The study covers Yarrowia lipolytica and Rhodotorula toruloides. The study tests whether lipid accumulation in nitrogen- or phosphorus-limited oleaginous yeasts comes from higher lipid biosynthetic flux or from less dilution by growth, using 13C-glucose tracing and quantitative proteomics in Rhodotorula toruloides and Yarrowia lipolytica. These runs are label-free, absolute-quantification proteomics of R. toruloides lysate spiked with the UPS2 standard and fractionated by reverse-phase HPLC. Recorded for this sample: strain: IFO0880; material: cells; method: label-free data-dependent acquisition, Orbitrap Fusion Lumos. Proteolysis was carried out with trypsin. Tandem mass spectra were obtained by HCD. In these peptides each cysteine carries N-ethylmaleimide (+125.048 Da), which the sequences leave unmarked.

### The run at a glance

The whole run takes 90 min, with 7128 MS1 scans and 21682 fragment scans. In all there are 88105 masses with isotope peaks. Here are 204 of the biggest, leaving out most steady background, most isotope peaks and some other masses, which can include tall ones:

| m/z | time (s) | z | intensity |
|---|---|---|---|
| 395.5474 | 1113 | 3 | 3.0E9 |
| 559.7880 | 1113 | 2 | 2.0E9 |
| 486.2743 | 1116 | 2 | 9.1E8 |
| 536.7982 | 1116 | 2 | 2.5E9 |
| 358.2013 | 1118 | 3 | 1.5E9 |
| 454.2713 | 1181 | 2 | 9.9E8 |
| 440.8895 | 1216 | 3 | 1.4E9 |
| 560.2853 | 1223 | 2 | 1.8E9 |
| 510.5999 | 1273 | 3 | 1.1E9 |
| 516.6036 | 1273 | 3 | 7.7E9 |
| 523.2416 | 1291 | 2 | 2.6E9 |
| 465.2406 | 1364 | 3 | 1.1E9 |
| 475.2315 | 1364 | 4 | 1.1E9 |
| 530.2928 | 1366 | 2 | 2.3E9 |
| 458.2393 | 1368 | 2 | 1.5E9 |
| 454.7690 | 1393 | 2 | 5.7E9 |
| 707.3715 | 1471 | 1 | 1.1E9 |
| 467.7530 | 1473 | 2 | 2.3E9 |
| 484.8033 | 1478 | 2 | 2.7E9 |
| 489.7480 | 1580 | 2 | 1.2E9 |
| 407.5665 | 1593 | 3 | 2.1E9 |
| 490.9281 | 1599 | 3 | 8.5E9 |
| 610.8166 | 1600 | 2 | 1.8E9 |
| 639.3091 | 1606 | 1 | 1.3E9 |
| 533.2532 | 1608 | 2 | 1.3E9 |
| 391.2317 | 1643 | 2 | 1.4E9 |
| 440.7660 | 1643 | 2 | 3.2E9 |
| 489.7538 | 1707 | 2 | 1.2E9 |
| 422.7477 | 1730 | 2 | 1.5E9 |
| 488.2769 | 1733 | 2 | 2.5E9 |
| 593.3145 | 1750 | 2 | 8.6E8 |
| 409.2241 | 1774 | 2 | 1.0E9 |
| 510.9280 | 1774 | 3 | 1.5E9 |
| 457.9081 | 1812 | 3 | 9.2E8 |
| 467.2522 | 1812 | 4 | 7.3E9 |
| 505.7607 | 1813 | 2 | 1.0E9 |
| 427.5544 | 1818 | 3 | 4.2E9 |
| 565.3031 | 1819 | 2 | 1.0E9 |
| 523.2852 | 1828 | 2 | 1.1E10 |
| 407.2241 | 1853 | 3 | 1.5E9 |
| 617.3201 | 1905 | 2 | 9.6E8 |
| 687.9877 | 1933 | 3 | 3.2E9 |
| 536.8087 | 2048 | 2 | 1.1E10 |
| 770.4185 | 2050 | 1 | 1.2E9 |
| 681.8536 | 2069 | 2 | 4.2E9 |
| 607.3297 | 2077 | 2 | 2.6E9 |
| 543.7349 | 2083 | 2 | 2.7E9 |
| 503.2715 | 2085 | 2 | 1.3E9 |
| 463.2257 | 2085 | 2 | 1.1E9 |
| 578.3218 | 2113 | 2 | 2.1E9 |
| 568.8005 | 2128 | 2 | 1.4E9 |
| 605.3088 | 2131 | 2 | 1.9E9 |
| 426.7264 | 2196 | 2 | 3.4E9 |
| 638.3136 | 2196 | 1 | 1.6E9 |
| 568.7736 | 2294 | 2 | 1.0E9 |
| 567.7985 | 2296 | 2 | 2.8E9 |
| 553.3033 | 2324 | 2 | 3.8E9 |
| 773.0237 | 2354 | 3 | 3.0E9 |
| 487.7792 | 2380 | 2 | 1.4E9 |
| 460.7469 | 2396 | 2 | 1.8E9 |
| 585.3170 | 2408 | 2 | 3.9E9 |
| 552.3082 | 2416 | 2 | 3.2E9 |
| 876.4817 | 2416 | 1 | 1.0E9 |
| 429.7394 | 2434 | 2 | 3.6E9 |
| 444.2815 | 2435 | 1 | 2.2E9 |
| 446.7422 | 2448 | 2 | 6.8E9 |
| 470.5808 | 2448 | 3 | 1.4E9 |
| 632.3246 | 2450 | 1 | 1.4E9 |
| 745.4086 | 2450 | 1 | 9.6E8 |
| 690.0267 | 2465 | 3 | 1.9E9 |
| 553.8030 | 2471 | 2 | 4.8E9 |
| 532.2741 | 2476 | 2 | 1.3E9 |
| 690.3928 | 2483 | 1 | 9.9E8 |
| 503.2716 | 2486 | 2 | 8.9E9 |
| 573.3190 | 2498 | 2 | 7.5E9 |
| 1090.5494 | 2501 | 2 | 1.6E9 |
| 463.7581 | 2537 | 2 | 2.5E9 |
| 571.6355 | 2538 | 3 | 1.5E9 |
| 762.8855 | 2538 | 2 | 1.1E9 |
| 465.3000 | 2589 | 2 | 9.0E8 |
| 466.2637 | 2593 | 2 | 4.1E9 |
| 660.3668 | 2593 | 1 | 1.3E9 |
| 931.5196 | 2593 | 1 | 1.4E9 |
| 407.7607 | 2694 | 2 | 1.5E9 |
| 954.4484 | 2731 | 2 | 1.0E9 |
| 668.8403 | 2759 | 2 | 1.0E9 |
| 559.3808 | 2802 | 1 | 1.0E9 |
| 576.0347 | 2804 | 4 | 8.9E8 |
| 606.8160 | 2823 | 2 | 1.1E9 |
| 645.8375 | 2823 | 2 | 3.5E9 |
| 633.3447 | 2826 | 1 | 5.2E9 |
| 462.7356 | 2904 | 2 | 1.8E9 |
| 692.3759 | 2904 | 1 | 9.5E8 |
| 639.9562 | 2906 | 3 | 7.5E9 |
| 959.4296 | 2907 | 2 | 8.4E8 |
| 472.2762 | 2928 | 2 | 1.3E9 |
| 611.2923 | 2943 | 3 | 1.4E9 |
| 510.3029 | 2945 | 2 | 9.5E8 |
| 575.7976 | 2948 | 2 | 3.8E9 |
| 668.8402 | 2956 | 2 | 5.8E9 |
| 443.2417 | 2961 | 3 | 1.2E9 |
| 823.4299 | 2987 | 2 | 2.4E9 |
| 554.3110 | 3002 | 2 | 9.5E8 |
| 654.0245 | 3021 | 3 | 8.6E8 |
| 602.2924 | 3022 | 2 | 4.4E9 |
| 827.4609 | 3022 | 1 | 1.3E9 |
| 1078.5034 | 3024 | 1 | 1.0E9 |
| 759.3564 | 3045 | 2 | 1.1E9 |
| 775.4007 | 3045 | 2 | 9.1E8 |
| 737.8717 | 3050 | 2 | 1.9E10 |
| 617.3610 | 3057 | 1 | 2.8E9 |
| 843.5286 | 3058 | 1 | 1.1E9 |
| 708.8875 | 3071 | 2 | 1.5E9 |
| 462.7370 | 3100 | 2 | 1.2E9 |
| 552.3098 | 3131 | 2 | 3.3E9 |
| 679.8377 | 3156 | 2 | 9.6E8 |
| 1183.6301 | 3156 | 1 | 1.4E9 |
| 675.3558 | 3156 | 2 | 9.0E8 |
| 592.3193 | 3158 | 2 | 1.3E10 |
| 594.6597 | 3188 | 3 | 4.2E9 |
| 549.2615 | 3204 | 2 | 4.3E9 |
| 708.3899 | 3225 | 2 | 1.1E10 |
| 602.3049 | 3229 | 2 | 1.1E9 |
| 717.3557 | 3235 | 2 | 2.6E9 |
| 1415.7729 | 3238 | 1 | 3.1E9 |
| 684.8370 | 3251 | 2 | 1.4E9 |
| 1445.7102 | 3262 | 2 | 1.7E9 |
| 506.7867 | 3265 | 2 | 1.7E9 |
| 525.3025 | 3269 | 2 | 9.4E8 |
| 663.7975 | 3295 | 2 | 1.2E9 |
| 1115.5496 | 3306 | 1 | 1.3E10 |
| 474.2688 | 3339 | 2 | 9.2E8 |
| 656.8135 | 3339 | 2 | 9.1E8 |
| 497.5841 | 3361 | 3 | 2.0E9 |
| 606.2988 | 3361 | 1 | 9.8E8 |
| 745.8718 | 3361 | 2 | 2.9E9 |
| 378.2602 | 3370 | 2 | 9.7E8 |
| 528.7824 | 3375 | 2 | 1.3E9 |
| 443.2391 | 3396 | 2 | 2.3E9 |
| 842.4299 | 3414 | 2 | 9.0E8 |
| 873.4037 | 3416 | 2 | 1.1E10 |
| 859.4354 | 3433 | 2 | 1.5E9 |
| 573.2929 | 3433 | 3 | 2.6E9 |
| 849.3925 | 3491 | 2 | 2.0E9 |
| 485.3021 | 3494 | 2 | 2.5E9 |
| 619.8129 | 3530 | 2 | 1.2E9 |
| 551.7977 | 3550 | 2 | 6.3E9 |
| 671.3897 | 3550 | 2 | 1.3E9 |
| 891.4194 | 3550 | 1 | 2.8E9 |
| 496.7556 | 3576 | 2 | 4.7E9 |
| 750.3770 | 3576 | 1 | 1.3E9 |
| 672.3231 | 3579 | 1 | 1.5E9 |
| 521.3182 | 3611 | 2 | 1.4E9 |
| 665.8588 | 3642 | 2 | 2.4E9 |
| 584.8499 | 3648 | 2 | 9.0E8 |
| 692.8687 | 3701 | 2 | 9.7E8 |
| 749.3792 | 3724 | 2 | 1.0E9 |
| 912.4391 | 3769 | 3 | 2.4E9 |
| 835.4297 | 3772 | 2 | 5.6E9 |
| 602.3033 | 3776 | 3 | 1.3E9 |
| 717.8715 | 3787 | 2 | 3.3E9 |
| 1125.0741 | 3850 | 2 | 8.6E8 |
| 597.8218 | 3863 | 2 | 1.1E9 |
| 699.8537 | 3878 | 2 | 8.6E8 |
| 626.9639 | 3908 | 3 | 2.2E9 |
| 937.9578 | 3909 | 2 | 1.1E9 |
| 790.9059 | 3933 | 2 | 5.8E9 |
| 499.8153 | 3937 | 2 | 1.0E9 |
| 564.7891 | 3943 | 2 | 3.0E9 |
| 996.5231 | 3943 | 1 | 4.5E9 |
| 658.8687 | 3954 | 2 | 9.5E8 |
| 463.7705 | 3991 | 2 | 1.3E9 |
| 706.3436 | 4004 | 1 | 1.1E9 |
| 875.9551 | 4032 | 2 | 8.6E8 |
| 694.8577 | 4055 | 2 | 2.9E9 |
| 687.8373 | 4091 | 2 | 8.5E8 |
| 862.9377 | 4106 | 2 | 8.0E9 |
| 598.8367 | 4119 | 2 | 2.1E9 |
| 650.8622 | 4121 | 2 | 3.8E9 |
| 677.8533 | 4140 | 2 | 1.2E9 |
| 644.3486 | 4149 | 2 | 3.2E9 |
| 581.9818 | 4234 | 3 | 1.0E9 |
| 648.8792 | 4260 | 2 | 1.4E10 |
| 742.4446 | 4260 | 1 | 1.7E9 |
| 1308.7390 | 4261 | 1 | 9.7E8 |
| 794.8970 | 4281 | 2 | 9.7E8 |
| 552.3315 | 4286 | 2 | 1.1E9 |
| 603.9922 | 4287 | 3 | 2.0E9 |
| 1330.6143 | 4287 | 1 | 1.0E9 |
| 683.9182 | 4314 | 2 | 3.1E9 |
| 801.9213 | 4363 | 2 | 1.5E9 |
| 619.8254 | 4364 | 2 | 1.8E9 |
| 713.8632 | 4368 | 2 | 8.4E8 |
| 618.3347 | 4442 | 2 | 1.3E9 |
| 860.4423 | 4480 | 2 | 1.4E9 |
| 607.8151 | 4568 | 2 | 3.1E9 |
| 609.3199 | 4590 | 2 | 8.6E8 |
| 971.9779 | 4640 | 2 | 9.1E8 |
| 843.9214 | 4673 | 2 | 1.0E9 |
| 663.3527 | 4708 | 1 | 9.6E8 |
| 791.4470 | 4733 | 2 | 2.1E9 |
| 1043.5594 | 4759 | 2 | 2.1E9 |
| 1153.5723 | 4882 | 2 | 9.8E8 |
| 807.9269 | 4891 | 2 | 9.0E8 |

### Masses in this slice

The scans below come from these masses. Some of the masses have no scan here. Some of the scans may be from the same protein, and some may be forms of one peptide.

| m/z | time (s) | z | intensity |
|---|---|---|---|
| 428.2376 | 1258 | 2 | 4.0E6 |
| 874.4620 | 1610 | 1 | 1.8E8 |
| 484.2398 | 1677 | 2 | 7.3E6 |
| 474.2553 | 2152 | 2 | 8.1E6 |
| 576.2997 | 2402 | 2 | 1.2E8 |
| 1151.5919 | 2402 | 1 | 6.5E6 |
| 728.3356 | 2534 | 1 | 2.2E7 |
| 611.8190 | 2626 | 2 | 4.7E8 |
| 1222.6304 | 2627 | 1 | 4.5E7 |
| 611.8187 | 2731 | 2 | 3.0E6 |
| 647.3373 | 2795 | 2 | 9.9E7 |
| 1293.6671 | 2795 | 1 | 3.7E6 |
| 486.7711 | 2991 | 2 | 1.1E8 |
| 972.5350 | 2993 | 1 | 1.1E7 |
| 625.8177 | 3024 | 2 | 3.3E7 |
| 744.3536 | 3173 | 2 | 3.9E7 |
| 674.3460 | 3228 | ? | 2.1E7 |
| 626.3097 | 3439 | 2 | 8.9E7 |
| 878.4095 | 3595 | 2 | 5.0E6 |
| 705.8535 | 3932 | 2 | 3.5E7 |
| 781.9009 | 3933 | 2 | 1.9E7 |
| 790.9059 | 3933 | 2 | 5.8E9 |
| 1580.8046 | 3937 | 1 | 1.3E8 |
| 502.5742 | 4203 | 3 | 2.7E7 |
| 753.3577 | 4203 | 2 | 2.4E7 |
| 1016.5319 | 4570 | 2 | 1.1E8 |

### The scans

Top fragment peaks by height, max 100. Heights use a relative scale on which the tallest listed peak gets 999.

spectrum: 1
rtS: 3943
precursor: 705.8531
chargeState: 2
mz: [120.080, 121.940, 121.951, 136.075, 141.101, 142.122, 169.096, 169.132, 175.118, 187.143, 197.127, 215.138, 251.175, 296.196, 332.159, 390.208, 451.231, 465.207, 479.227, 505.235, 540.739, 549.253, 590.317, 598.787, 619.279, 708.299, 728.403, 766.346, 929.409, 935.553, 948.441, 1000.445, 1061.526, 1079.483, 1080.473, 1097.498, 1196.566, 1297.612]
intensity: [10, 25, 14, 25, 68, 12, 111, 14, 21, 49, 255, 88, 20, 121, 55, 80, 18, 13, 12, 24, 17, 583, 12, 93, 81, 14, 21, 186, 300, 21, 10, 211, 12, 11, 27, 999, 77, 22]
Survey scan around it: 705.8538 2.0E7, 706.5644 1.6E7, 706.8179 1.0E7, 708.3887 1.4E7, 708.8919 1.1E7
Peak identities: 175.118 [y1], 390.208 [y3], 505.235 [y4], 619.279 [y5], 766.346 [y6], 929.409 [y7], 465.207 [y7^2], 1000.445 [y8], 1097.498 [y9], 549.253 [y9^2], 1196.566 [y10], 598.787 [y10^2], 1297.612 [y11], 215.138 [b2], 1079.483 [y9-H2O], 1080.473 [y9-NH3], 540.739 [y9-NH3^2], 197.127 [b2-H2O], 296.196 [b3-H2O], 187.143 [a2], 141.101 [int. PA-CO], 169.096 [int. PA], 332.159 [int. PAY], 479.227 [int. PAYF], 708.299 [int. PAYFND], 120.080 [Imm-F], 136.075 [Imm-Y]
First choice: ITVPAYFNDSQR, probability 99%

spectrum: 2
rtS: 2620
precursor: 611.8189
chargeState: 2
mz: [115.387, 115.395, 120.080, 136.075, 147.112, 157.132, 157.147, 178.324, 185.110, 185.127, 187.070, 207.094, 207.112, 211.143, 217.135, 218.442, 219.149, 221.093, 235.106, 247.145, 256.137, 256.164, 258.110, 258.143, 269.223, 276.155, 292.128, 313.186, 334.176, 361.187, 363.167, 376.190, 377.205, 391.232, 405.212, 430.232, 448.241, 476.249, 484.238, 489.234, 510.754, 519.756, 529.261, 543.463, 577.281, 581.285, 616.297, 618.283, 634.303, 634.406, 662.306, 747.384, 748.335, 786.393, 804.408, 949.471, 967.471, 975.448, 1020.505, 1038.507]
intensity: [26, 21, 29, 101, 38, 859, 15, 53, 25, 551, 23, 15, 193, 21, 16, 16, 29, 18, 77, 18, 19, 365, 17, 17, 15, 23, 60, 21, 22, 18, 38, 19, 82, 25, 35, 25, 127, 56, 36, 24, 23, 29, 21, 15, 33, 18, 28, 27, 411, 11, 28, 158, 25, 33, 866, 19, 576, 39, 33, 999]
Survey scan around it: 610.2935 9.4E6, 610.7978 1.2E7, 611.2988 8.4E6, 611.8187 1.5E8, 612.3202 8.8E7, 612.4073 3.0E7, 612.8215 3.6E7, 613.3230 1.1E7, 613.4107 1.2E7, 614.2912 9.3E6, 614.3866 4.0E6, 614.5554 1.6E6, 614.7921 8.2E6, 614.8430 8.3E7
Peak identities: 147.112 [y1], 276.155 [y2], 377.205 [y3], 448.241 [y4], 577.281 [y5], 634.303 [y6], 747.384 [y7], 804.408 [y8], 967.471 [y9], 484.238 [y9^2], 1038.507 [y10], 519.756 [y10^2], 185.127 [b2], 256.164 [b3], 476.249 [b5], 258.143 [y2-H2O], 430.232 [y4-H2O], 616.297 [y6-H2O], 786.393 [y8-H2O], 1020.505 [y10-H2O], 510.754 [y10-H2O^2], 157.132 [a2], 187.070 [int. GE], 207.112 [int. AY-CO], 221.093 [int. YG], 235.106 [int. AY], 258.110 [int. GEA], 292.128 [int. AYG], 334.176 [int. YGL], 405.212 [int. IAYG], 136.075 [Imm-Y]
First choice: AIAYGLGEATEK, probability 99%

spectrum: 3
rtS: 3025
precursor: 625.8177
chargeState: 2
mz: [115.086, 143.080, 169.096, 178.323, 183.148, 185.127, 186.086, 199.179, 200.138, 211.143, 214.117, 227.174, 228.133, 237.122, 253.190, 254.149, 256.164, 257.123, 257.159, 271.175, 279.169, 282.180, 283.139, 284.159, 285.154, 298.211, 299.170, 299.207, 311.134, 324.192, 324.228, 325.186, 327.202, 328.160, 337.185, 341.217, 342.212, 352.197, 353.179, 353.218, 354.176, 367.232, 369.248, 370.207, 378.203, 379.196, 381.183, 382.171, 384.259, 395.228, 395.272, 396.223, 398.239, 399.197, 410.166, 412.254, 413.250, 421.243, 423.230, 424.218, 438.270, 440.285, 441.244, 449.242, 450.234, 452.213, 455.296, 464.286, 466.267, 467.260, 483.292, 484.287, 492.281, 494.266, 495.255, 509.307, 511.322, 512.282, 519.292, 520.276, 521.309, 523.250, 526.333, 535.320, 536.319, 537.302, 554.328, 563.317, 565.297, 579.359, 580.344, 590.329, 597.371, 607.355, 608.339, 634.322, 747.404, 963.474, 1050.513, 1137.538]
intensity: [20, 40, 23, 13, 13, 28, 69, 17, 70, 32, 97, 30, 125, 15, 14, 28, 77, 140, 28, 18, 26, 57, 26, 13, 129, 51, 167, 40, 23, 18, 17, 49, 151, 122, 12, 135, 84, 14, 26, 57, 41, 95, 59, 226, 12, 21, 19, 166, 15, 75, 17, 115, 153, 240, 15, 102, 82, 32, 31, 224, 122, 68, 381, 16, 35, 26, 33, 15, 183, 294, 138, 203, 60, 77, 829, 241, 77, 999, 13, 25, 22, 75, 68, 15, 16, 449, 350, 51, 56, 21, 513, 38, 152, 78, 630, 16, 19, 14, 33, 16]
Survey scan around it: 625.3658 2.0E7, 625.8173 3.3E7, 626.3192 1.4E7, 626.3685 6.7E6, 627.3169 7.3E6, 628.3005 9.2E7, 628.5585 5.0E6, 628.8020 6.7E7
Peak identities: 519.292 [y4], 634.322 [y5], 747.404 [y6], 963.474 [y8], 1050.513 [y9], 1137.538 [y10]
First choice: LSSSEIDQMIK, probability 90%

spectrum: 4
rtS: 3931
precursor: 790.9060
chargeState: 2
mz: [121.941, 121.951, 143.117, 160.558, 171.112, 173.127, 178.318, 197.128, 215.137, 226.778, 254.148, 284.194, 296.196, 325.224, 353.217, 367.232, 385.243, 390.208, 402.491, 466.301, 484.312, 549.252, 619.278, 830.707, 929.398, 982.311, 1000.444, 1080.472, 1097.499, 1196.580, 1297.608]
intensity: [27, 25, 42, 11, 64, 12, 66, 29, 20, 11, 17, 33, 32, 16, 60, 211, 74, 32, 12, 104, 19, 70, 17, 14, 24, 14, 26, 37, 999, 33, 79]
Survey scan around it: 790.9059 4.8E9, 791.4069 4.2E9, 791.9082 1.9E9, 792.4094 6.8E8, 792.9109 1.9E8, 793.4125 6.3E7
Compared with scan 1, this peptide measures about 170.11 Da heavier. The two peak together, so the shorter may have broken off the longer in the ion source. Recurring here: scan 1's y3, y5, y7, y8, y9, y9^2, y10 and y11. Moved by the same mass: scan 1's b2 to 385.243 (b4 here).
Peak identities: 390.208 [y3], 619.278 [y5], 929.398 [y7], 1000.444 [y8], 1097.499 [y9], 549.252 [y9^2], 1196.580 [y10], 1297.608 [y11], 171.112 [b2], 284.194 [b3], 385.243 [b4], 484.312 [b5], 1080.472 [y9-NH3], 367.232 [b4-H2O], 466.301 [b5-H2O], 143.117 [a2], 197.128 [int. VP], 215.137 [int. IT]
First choice: AVITVPAYFNDSQR, probability 99%

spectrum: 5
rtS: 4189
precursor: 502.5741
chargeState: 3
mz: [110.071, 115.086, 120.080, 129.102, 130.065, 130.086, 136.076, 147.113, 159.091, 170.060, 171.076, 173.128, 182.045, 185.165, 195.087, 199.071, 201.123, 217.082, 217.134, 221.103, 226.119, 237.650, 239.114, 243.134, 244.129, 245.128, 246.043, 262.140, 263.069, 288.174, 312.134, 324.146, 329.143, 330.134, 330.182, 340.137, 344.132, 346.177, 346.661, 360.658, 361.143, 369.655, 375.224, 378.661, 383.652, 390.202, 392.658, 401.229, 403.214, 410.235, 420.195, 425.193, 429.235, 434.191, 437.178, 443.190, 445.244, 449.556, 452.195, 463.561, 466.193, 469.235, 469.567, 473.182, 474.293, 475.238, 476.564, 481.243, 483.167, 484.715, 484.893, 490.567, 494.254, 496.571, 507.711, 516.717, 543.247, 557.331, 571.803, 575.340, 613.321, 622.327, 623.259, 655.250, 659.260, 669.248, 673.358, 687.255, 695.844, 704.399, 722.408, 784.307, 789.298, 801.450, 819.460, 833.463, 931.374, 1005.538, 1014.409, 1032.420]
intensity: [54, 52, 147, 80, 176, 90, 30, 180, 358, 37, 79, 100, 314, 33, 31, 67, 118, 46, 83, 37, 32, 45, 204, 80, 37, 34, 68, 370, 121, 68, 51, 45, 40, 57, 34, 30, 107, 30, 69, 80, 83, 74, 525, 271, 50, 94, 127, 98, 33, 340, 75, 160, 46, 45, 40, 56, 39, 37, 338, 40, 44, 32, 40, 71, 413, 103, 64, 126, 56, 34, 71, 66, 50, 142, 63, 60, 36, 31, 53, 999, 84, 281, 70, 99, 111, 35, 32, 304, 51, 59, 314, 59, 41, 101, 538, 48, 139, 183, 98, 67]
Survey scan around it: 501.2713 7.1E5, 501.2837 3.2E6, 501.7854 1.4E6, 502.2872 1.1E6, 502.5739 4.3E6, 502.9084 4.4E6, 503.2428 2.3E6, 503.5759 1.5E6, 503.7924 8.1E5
Peak identities: 147.113 [y1], 262.140 [y2], 375.224 [y3], 474.293 [y4], 237.650 [y4^2], 575.340 [y5], 288.174 [y5^2], 722.408 [y6], 819.460 [y7], 410.235 [y7^2], 1005.538 [y8], 571.803 [y9^2], 622.327 [y10^2], 695.844 [y11^2], 263.069 [b2], 687.255 [b5], 344.132 [b5^2], 784.307 [b6], 392.658 [b6^2], 931.374 [b7], 466.193 [b7^2], 1032.420 [b8], 516.717 [b8^2], 129.102 [y1-H2O], 130.086 [y1-NH3], 244.129 [y2-H2O], 557.331 [y5-H2O], 704.399 [y6-H2O], 801.450 [y7-H2O], 401.229 [y7-H2O^2], 613.321 [y10-H2O^2], 199.071 [b2-CH4SO], 437.178 [b4-CH4SO], 483.167 [b4-H2O], 623.259 [b5-CH4SO], 669.248 [b5-H2O], 383.652 [b6-H2O^2], 1014.409 [b8-H2O], 507.711 [b8-H2O^2], 659.260 [a5], 481.243 [prec-CH4SO^3], 496.571 [prec-H2O^3], 173.128 [int. TV-CO], 201.123 [int. TV], 217.134 [int. PF-CO], 221.103 [int. TH-H2O], 239.114 [int. TH], 245.128 [int. PF], 324.146 [int. HW], 346.177 [int. PFT], 425.193 [int. THW], 429.235 [int. TVID], 445.244 [int. PFTV], 673.358 [int. PFTVID], 110.071 [Imm-H], 120.080 [Imm-F], 159.091 [Imm-W]
First choice: DM(ox)THWPFTVIDK, probability 99%

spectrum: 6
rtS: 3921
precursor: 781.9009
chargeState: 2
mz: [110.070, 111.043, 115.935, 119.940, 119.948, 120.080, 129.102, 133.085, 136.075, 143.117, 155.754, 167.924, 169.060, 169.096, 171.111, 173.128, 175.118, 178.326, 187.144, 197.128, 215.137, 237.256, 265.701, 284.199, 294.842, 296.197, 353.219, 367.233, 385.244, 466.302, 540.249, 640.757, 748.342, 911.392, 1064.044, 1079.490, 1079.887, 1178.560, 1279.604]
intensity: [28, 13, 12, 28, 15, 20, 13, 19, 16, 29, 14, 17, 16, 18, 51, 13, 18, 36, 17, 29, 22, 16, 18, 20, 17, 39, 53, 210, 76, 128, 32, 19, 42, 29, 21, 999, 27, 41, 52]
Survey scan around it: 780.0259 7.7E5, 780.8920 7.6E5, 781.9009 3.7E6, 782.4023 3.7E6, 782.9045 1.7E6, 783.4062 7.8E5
Peak identities: 175.118 [y1], 748.342 [y6], 911.392 [y7], 1079.490 [y9], 540.249 [y9^2], 1178.560 [y10], 1279.604 [y11], 171.111 [b2], 284.199 [b3], 385.244 [b4], 367.233 [b4-H2O], 466.302 [b5-H2O], 143.117 [a2], 169.096 [int. PA], 187.144 [int. IT-CO], 197.128 [int. VP], 215.137 [int. IT], 120.080 [Imm-F], 136.075 [Imm-Y]
First choice: AVITVPAYFND(-h2o)SQR, probability 50%; alternatively AVITVPAYFNDS(-h2o)QR, probability 40%; alternatively other, probability 10%

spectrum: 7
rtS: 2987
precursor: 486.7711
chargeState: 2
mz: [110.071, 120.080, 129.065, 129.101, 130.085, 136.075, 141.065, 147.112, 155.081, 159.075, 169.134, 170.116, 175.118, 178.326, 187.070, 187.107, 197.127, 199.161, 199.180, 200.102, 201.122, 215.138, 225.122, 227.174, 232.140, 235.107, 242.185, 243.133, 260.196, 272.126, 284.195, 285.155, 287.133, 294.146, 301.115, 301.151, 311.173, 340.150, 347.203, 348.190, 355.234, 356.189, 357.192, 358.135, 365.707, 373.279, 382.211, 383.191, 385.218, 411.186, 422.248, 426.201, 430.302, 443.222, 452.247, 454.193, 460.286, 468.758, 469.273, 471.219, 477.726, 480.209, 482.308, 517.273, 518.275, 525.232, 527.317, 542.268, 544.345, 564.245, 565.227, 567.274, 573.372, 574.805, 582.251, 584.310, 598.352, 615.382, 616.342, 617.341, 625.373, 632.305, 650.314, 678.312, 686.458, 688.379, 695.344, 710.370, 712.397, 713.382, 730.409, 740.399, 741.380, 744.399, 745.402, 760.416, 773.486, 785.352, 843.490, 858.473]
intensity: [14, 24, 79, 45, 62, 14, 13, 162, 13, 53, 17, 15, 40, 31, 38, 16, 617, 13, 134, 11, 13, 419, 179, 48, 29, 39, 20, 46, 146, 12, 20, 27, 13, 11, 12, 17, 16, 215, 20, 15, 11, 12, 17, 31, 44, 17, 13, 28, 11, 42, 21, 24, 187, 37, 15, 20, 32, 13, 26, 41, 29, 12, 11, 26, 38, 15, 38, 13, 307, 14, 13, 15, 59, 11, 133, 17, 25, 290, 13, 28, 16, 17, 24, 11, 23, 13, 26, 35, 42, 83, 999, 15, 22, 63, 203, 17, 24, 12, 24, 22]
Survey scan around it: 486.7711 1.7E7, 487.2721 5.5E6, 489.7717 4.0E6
Peak identities: 147.112 [y1], 260.196 [y2], 373.279 [y3], 430.302 [y4], 544.345 [y5], 615.382 [y6], 730.409 [y7], 365.707 [y7^2], 843.490 [y8], 422.248 [y8^2], 243.133 [b2], 129.101 [y1-H2O], 130.085 [y1-NH3], 242.185 [y2-H2O], 527.317 [y5-NH3], 598.352 [y6-NH3], 712.397 [y7-H2O], 713.382 [y7-NH3], 357.192 [y7-NH3^2], 225.122 [b2-H2O], 340.150 [b3-H2O], 411.186 [b4-H2O], 525.232 [b5-H2O], 582.251 [b6-H2O], 215.138 [a2], 159.075 [int. DA-CO], 187.070 [int. DA], 199.180 [int. LL-CO], 227.174 [int. LL], 284.195 [int. GLL], 285.155 [int. NGL], 301.115 [int. DAN], 356.189 [int. ANGL], 358.135 [int. DANG]
First choice: EIDANGLLK, probability 99%

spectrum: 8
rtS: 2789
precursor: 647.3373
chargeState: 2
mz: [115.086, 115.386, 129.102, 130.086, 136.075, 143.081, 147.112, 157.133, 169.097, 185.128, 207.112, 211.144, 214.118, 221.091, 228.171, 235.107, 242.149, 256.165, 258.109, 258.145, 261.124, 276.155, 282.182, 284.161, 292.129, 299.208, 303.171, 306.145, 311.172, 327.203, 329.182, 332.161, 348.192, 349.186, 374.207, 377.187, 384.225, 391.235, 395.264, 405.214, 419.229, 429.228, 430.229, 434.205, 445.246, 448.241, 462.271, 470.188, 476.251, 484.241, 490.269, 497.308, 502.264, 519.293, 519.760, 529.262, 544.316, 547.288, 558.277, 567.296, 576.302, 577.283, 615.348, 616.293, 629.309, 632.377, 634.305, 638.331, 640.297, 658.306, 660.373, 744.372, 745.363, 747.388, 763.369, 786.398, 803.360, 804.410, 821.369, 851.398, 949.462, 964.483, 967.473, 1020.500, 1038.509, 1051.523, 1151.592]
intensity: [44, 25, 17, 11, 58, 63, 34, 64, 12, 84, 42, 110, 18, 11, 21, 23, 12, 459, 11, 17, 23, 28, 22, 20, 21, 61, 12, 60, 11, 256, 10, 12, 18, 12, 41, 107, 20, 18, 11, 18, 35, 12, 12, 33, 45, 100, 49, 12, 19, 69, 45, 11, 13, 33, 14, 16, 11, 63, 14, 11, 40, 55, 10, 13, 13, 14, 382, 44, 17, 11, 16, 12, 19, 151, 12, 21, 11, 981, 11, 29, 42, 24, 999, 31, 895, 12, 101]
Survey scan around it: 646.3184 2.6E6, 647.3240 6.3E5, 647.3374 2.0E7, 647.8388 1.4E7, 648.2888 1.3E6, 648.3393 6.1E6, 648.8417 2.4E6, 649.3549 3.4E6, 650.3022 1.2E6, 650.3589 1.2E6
Against scan 2, the neutral mass is about 71.04 Da heavier. The peaks in common include scan 2's y5, y6, y7, y8, y9, y9^2, y10 and y10^2. Moved by the same mass: scan 2's b2 to 256.165 (b3 here), b3 to 327.203 (b4 here), b5 to 547.288 (b6 here).
Peak identities: 147.112 [y1], 276.155 [y2], 448.241 [y4], 577.283 [y5], 634.305 [y6], 747.388 [y7], 804.410 [y8], 967.473 [y9], 484.241 [y9^2], 1038.509 [y10], 519.760 [y10^2], 1151.592 [y11], 576.302 [y11^2], 143.081 [b2], 256.165 [b3], 327.203 [b4], 490.269 [b5], 547.288 [b6], 660.373 [b7], 129.102 [y1-H2O], 130.086 [y1-NH3], 258.145 [y2-H2O], 430.229 [y4-H2O], 616.293 [y6-H2O], 786.398 [y8-H2O], 949.462 [y9-H2O], 1020.500 [y10-H2O], 567.296 [y11-H2O^2], 115.086 [a2], 228.171 [a3], 299.208 [a4], 462.271 [a5], 519.293 [a6], 632.377 [a7], 638.331 [prec-H2O^2], 157.133 [int. AI-CO], 185.128 [int. AI], 207.112 [int. AY-CO], 221.091 [int. YG], 235.107 [int. AY], 258.109 [int. GEA], 292.129 [int. AYG], 348.192 [int. IAY], 405.214 [int. IAYG], 419.229 [int. AIAY], 136.075 [Imm-Y]
First choice: AAIAYGLGEATEK, probability 99%

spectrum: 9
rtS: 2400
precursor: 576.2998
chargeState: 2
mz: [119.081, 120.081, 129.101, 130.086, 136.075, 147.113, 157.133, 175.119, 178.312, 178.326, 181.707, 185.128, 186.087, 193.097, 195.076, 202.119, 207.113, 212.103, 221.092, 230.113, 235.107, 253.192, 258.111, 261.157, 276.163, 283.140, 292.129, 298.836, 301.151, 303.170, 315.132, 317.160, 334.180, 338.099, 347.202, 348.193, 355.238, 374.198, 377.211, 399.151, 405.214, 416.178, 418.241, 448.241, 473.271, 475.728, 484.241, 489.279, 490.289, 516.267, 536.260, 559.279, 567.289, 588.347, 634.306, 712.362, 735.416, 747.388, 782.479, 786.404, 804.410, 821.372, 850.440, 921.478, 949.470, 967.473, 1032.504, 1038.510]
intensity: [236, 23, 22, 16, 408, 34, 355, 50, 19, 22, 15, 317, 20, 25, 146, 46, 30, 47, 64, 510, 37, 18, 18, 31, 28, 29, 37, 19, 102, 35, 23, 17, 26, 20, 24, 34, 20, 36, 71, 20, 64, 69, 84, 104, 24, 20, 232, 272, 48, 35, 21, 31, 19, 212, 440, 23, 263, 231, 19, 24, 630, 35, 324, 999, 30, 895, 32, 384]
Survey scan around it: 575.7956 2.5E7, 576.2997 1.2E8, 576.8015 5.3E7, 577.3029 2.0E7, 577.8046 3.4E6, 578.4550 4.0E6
Against scan 2, this peptide measures about 71.04 Da lighter. Shared peaks include scan 2's y1, y4, y6, y7, y8, y9, y9^2 and y10. Moved by the same mass: that scan's b3 to 185.128 (b2 here), b5 to 405.214 (b4 here).
Peak identities: 147.113 [y1], 448.241 [y4], 634.306 [y6], 747.388 [y7], 374.198 [y7^2], 804.410 [y8], 967.473 [y9], 484.241 [y9^2], 1038.510 [y10], 185.128 [b2], 348.193 [b3], 405.214 [b4], 129.101 [y1-H2O], 130.086 [y1-NH3], 786.404 [y8-H2O], 949.470 [y9-H2O], 475.728 [y9-NH3^2], 157.133 [a2], 193.097 [int. YG-CO], 207.113 [int. AY-CO], 221.092 [int. YG], 235.107 [int. AY], 258.111 [int. GEA], 292.129 [int. AYG], 136.075 [Imm-Y]
First choice: IAYGLGEATEK, probability 99%

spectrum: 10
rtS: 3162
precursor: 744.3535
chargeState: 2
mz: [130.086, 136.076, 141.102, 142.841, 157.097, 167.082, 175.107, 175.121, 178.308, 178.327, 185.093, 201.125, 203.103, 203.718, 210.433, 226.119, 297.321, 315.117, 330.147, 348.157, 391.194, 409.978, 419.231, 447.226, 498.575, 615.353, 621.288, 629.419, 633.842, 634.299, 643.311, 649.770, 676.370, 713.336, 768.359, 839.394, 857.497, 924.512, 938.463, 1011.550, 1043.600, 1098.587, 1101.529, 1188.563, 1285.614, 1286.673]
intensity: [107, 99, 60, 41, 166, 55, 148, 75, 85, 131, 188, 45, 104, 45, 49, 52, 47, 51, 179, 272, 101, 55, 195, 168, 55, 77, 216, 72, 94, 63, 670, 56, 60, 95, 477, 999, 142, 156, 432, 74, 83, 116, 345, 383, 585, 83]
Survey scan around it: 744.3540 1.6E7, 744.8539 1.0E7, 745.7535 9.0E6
Peak identities: 175.121 [y1], 391.194 [y3], 621.288 [y5], 768.359 [y6], 839.394 [y7], 938.463 [y8], 1101.529 [y9], 1188.563 [y10], 1285.614 [y11], 643.311 [y11^2], 203.103 [b2], 634.299 [y11-H2O^2], 185.093 [b2-H2O], 175.107 [a2], 330.147 [int. PSY-H2O], 348.157 [int. PSY], 419.231 [int. VAFT], 447.226 [int. PSYV], 136.076 [Imm-Y]
First choice: TTPSYVAFTESER, probability 90%

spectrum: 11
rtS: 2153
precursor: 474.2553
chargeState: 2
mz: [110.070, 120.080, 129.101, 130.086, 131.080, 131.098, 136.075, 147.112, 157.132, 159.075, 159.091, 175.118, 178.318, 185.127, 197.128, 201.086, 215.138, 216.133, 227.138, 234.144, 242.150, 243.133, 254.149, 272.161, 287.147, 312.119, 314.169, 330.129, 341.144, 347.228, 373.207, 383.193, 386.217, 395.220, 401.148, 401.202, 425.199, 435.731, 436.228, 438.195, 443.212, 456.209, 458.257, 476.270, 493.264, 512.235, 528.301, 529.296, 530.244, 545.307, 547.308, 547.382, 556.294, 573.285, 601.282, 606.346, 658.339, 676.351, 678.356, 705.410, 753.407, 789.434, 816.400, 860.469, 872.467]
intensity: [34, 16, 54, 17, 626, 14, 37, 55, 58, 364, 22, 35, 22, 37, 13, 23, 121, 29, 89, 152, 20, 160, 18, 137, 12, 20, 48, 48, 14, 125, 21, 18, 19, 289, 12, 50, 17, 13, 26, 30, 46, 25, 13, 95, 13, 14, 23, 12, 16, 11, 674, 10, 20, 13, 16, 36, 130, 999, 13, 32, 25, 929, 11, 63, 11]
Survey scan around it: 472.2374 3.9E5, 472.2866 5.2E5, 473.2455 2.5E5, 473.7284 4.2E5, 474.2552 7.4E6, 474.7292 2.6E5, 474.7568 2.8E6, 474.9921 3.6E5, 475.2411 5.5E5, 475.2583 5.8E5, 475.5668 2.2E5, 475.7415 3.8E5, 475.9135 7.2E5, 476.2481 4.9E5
Peak identities: 147.112 [y1], 234.144 [y2], 347.228 [y3], 476.270 [y4], 547.308 [y5], 676.351 [y6], 789.434 [y7], 395.220 [y7^2], 860.469 [y8], 159.075 [b2], 272.161 [b3], 401.202 [b4], 601.282 [b6], 129.101 [y1-H2O], 130.086 [y1-NH3], 216.133 [y2-H2O], 458.257 [y4-H2O], 529.296 [y5-H2O], 658.339 [y6-H2O], 386.217 [y7-H2O^2], 254.149 [b3-H2O], 383.193 [b4-H2O], 131.080 [a2], 373.207 [a4], 573.285 [a6], 157.132 [int. AL-CO], 185.127 [int. AL], 201.086 [int. EA], 215.138 [int. LE-CO], 243.133 [int. LE], 312.119 [int. EAE-H2O], 314.169 [int. ALE], 330.129 [int. EAE], 443.212 [int. LEAE]
First choice: SALEAELSK, probability 99%

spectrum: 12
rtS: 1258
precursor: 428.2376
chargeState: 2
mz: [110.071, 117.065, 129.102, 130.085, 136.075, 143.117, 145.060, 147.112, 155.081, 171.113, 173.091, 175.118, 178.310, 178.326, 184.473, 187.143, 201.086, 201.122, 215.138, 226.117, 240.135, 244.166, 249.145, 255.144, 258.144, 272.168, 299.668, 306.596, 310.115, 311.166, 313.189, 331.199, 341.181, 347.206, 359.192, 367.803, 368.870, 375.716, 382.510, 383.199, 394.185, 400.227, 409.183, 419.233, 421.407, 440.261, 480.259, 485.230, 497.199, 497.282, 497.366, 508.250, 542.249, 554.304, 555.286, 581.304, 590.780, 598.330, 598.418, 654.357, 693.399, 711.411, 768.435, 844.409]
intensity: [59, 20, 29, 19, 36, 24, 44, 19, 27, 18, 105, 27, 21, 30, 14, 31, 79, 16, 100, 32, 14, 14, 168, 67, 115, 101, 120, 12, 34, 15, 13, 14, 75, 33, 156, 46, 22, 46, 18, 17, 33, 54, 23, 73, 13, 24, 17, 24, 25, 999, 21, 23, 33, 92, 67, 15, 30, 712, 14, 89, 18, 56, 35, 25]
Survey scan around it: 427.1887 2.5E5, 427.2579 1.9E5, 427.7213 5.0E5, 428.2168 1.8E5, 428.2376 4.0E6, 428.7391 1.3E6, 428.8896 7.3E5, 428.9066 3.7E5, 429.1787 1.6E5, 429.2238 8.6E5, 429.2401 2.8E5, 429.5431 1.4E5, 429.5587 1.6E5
Peak identities: 175.118 [y1], 272.168 [y2], 400.227 [y3], 497.282 [y4], 249.145 [y4^2], 598.330 [y5], 299.668 [y5^2], 711.411 [y6], 768.435 [y7], 145.060 [b2], 258.144 [b3], 359.192 [b4], 255.144 [y2-NH3], 383.199 [y3-NH3], 480.259 [y4-NH3], 581.304 [y5-NH3], 693.399 [y6-H2O], 347.206 [y6-H2O^2], 375.716 [y7-H2O^2], 240.135 [b3-H2O], 341.181 [b4-H2O], 117.065 [a2], 331.199 [a4], 419.233 [prec-H2O^2], 143.117 [int. GI-CO], 171.113 [int. GI], 187.143 [int. IT-CO], 215.138 [int. IT], 226.117 [int. PQ]
First choice: SGITPQPR, probability 99%

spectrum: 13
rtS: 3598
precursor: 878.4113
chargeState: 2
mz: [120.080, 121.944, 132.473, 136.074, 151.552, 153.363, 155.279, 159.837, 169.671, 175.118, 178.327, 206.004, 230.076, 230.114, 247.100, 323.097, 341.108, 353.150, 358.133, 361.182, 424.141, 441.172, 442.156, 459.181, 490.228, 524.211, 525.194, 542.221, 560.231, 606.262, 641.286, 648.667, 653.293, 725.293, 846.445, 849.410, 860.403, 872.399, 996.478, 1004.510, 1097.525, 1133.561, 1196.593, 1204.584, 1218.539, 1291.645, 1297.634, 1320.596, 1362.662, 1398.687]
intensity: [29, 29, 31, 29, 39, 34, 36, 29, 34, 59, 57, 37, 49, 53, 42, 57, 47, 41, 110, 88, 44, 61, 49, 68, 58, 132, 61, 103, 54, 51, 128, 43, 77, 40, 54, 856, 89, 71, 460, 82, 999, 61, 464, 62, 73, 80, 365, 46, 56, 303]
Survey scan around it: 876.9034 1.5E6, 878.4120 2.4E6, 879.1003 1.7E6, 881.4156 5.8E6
Peak identities: 175.118 [y1], 361.182 [y3], 490.228 [y4], 653.293 [y5], 849.410 [y7], 996.478 [y8], 1097.525 [y9], 1196.593 [y10], 1297.634 [y11], 1398.687 [y12], 230.076 [b2], 358.133 [b3], 459.181 [b4], 560.231 [b5], 341.108 [b3-NH3], 441.172 [b4-H2O], 442.156 [b4-NH3], 542.221 [b5-H2O], 641.286 [b6-H2O], 230.114 [int. QT], 120.080 [Imm-F], 136.074 [Imm-Y]
First choice: DNQTTVTFPVYEGER, probability 99%

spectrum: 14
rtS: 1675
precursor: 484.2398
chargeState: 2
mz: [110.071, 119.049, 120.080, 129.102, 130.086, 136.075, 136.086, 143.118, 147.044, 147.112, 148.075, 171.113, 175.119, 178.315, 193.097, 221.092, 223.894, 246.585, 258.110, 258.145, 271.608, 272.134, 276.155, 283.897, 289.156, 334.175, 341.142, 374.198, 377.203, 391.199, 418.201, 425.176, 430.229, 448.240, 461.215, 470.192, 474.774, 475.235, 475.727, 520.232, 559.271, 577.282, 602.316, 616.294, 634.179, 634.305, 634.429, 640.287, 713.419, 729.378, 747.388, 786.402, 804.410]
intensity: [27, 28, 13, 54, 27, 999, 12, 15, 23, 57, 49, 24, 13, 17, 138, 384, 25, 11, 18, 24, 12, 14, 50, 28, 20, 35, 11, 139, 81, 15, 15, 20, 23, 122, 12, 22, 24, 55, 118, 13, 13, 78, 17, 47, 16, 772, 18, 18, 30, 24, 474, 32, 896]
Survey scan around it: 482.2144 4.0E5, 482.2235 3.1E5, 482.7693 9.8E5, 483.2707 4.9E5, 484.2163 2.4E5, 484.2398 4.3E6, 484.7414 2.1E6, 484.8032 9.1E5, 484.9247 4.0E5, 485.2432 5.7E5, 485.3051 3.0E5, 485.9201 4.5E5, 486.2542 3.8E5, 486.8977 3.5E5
Relative to scan 9, the neutral mass is about 184.12 Da lighter. Recurring here: that scan's y1, y4, y6, y7, y7^2 and y8. Shifted by that mass: scan 9's b4 to 221.092 (b2 here).
Peak identities: 147.112 [y1], 276.155 [y2], 377.203 [y3], 448.240 [y4], 577.282 [y5], 634.305 [y6], 747.388 [y7], 374.198 [y7^2], 804.410 [y8], 221.092 [b2], 334.175 [b3], 391.199 [b4], 129.102 [y1-H2O], 130.086 [y1-NH3], 258.145 [y2-H2O], 430.229 [y4-H2O], 559.271 [y5-H2O], 616.294 [y6-H2O], 729.378 [y7-H2O], 786.402 [y8-H2O], 193.097 [a2], 475.235 [prec-H2O^2], 475.727 [prec-NH3^2], 143.118 [int. GL-CO], 171.113 [int. GL], 258.110 [int. GEA], 136.075 [Imm-Y]
First choice: YGLGEATEK, probability 99%

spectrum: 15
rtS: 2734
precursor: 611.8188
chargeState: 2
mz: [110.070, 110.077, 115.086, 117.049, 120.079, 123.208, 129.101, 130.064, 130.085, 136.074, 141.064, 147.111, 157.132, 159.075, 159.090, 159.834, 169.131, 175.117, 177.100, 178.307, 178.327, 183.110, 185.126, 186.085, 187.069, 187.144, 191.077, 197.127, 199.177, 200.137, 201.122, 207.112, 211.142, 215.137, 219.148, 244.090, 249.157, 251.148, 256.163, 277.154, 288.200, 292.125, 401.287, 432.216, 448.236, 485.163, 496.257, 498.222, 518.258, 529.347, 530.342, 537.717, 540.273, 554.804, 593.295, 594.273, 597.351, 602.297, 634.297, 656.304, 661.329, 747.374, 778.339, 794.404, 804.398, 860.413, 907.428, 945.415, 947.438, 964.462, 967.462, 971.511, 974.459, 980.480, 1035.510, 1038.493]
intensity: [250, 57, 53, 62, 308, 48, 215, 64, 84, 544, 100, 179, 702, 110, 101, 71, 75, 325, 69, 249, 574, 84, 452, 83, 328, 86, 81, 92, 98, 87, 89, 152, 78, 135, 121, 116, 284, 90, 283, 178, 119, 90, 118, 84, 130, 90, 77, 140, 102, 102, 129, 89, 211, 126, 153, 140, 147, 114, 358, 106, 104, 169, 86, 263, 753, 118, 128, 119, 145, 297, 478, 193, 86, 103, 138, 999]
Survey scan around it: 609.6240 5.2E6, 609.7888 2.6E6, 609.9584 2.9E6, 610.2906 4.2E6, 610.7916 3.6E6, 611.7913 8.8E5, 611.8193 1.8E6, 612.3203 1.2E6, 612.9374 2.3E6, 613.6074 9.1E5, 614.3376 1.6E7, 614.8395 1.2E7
The same precursor as scan 2, but 2 min later. Recurring here: that scan's b3, y1, y4, y6, y7, y8, y9 and y10.
Peak identities: 147.111 [y1], 448.236 [y4], 634.297 [y6], 747.374 [y7], 804.398 [y8], 967.462 [y9], 1038.493 [y10], 185.126 [b2], 256.163 [b3], 129.101 [y1-H2O], 130.085 [y1-NH3], 157.132 [a2], 292.125 [int. AYG], 136.074 [Imm-Y]
First choice: AIAYGLGEATEK, probability 99%

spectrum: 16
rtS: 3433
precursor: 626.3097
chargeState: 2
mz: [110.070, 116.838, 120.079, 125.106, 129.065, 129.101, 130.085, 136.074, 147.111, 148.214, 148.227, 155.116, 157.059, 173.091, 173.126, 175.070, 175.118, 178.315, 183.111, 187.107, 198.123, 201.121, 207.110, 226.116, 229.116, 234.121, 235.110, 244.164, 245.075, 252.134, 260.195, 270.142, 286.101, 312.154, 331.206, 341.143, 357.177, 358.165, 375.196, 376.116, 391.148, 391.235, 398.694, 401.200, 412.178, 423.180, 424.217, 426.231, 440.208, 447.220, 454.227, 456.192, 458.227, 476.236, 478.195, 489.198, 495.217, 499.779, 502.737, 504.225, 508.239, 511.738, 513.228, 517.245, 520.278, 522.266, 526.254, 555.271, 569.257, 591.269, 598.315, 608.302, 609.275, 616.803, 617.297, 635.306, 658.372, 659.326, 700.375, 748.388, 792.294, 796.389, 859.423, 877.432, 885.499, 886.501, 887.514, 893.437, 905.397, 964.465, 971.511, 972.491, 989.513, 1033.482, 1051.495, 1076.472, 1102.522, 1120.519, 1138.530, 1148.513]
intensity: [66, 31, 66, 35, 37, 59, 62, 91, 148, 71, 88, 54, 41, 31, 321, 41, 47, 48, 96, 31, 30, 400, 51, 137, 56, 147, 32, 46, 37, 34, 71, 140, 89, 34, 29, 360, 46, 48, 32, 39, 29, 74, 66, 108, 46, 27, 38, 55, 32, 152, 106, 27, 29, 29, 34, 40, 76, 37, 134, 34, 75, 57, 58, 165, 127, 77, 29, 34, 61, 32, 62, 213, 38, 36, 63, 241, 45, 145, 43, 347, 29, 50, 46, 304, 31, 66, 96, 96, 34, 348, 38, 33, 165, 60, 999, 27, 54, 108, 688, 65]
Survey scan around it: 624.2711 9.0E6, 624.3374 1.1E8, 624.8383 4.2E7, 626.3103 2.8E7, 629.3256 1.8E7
Against scan 3, the neutral mass is about 0.98 Da heavier. Shifted by that mass: scan 3's y4 to 520.278, y5 to 635.306, y6 to 748.388, y8 to 964.465, y9 to 1051.495.
Peak identities: 147.111 [y1], 260.195 [y2], 391.235 [y3], 520.278 [y4], 635.306 [y5], 748.388 [y6], 877.432 [y7], 964.465 [y8], 1051.495 [y9], 526.254 [y9^2], 1138.530 [y10], 201.121 [b2], 504.225 [b5], 129.101 [y1-H2O], 130.085 [y1-NH3], 859.423 [y7-H2O], 1033.482 [y9-H2O], 517.245 [y9-H2O^2], 1120.519 [y10-H2O], 183.111 [b2-H2O], 270.142 [b3-H2O], 357.177 [b4-H2O], 173.126 [a2], 476.236 [a5], 617.297 [prec-H2O^2], 157.059 [int. SS-H2O], 175.070 [int. SS], 229.116 [int. ID], 245.075 [int. DQ(deam)], 376.116 [int. DQ(deam)M], 391.148 [int. SSSE], 489.198 [int. IDQ(deam)M]
First choice: LSSSEIDQ(deam)MIK, probability 99%

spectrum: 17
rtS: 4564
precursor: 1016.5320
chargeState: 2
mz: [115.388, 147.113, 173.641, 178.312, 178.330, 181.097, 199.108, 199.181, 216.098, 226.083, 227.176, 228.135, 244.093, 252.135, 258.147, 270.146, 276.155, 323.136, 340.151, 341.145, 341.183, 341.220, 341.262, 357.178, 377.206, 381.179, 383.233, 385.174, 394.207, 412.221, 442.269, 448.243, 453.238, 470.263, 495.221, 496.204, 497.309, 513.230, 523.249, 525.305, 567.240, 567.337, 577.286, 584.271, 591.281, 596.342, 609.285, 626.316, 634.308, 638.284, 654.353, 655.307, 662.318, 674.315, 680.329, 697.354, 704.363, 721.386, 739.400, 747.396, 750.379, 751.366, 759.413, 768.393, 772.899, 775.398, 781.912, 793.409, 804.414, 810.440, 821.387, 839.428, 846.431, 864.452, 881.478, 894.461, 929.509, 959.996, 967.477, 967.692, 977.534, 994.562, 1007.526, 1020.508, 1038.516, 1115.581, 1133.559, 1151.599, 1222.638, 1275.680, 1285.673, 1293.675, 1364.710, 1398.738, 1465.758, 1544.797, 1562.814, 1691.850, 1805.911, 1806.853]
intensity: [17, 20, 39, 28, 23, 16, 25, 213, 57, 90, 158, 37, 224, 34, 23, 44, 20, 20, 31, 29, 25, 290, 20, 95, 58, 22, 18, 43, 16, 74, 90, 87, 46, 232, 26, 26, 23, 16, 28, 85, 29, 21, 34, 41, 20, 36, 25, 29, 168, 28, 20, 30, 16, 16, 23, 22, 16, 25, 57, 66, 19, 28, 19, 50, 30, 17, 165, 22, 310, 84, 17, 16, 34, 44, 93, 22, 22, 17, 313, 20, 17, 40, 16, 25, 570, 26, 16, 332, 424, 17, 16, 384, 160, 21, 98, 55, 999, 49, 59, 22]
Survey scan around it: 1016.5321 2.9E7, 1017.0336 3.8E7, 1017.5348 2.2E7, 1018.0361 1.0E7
Relative to scan 8, the neutral mass is about 738.39 Da heavier. The peaks in common include that scan's y4, y5, y6, y7, y8, y9, y10 and y11. Shifted by that mass: that scan's b2 to 881.478 (b9 here), b3 to 994.562 (b10 here), b6 to 1285.673 (b13 here).
Peak identities: 147.113 [y1], 276.155 [y2], 377.206 [y3], 448.243 [y4], 577.286 [y5], 634.308 [y6], 747.396 [y7], 804.414 [y8], 967.477 [y9], 1038.516 [y10], 1151.599 [y11], 1222.638 [y12], 1293.675 [y13], 1364.710 [y14], 1465.758 [y15], 1562.814 [y16], 781.912 [y16^2], 1691.850 [y17], 846.431 [y17^2], 1805.911 [y18], 959.996 [y19^2], 227.176 [b2], 341.220 [b3], 470.263 [b4], 739.400 [b7], 810.440 [b8], 881.478 [b9], 994.562 [b10], 1285.673 [b13], 258.147 [y2-H2O], 1020.508 [y10-H2O], 1544.797 [y16-H2O], 772.899 [y16-H2O^2], 453.238 [b4-NH3], 721.386 [b7-H2O], 793.409 [b8-NH3], 864.452 [b9-NH3], 977.534 [b10-NH3], 199.181 [a2], 442.269 [a4], 1007.526 [prec-H2O^2], 181.097 [int. PT-H2O], 199.108 [int. PT], 216.098 [int. NE-CO], 226.083 [int. NE-H2O], 228.135 [int. IN], 244.093 [int. NE], 252.135 [int. PTA-H2O], 270.146 [int. PTA], 323.136 [int. NEP-H2O], 341.145 [int. NEP], 341.183 [int. PTAA], 357.178 [int. INE], 412.221 [int. PTAAA], 525.305 [int. PTAAAI]
First choice: IINEPTAAAIAYGLGEATEK, probability 99%

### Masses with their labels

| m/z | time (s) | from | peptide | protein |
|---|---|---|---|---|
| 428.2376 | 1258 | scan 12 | SGITPQPR | non-chaperonin molecular chaperone ATPase (A0A0K3CKS4) |
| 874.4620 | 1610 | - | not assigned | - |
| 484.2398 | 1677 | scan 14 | YGLGEATEK | non-chaperonin molecular chaperone ATPase (A0A0K3CKS4) |
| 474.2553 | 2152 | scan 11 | SALEAELSK | non-chaperonin molecular chaperone ATPase (A0A0K3CKS4) |
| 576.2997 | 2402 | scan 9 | IAYGLGEATEK | non-chaperonin molecular chaperone ATPase (A0A0K3CKS4) |
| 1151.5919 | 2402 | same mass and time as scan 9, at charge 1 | IAYGLGEATEK | non-chaperonin molecular chaperone ATPase (A0A0K3CKS4) |
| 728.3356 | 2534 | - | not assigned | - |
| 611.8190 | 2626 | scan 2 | AIAYGLGEATEK | non-chaperonin molecular chaperone ATPase (A0A0K3CKS4) |
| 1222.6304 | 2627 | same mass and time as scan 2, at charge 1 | AIAYGLGEATEK | non-chaperonin molecular chaperone ATPase (A0A0K3CKS4) |
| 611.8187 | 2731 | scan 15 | AIAYGLGEATEK | non-chaperonin molecular chaperone ATPase (A0A0K3CKS4) |
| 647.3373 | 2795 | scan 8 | AAIAYGLGEATEK | non-chaperonin molecular chaperone ATPase (A0A0K3CKS4) |
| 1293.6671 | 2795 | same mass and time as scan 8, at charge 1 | AAIAYGLGEATEK | non-chaperonin molecular chaperone ATPase (A0A0K3CKS4) |
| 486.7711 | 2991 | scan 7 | EIDANGLLK | non-chaperonin molecular chaperone ATPase (A0A0K3CKS4) |
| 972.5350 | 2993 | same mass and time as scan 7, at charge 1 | EIDANGLLK | non-chaperonin molecular chaperone ATPase (A0A0K3CKS4) |
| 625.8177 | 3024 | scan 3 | LSSSEIDQMIK | non-chaperonin molecular chaperone ATPase (A0A0K3CKS4) |
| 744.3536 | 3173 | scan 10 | TTPSYVAFTESER | non-chaperonin molecular chaperone ATPase (A0A0K3CKS4) |
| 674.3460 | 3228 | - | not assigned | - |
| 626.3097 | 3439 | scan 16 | LSSSEIDQ(deam)MIK | non-chaperonin molecular chaperone ATPase (A0A0K3CKS4) |
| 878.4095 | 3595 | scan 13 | DNQTTVTFPVYEGER | non-chaperonin molecular chaperone ATPase (A0A0K3CKS4) |
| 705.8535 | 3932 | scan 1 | ITVPAYFNDSQR | non-chaperonin molecular chaperone ATPase (A0A0K3CKS4) |
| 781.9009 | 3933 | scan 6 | AVITVPAYFND(-h2o)SQR (site uncertain) | non-chaperonin molecular chaperone ATPase (A0A0K3CKS4) |
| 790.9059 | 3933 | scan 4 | AVITVPAYFNDSQR | non-chaperonin molecular chaperone ATPase (A0A0K3CKS4) |
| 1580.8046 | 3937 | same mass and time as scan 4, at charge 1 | AVITVPAYFNDSQR | non-chaperonin molecular chaperone ATPase (A0A0K3CKS4) |
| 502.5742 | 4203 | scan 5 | DM(ox)THWPFTVIDK | non-chaperonin molecular chaperone ATPase (A0A0K3CKS4) |
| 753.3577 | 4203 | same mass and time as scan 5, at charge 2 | DM(ox)THWPFTVIDK | non-chaperonin molecular chaperone ATPase (A0A0K3CKS4) |
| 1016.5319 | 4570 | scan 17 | IINEPTAAAIAYGLGEATEK | non-chaperonin molecular chaperone ATPase (A0A0K3CKS4) |

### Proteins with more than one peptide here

- Scans 1, 2, 3, 4, 5, 6, 7, 8, 9, 10, 11, 12, 13, 14, 15, 16 and 17: 14 peptides of non-chaperonin molecular chaperone ATPase (FGENESH: predicted gene_9.267, A0A0K3CKS4). These scans cover residues 54-66, 103-114, 159-172, 189-208, 453-467, 482-489, 499-507, 530-540 and 587-595 of its 629 residues.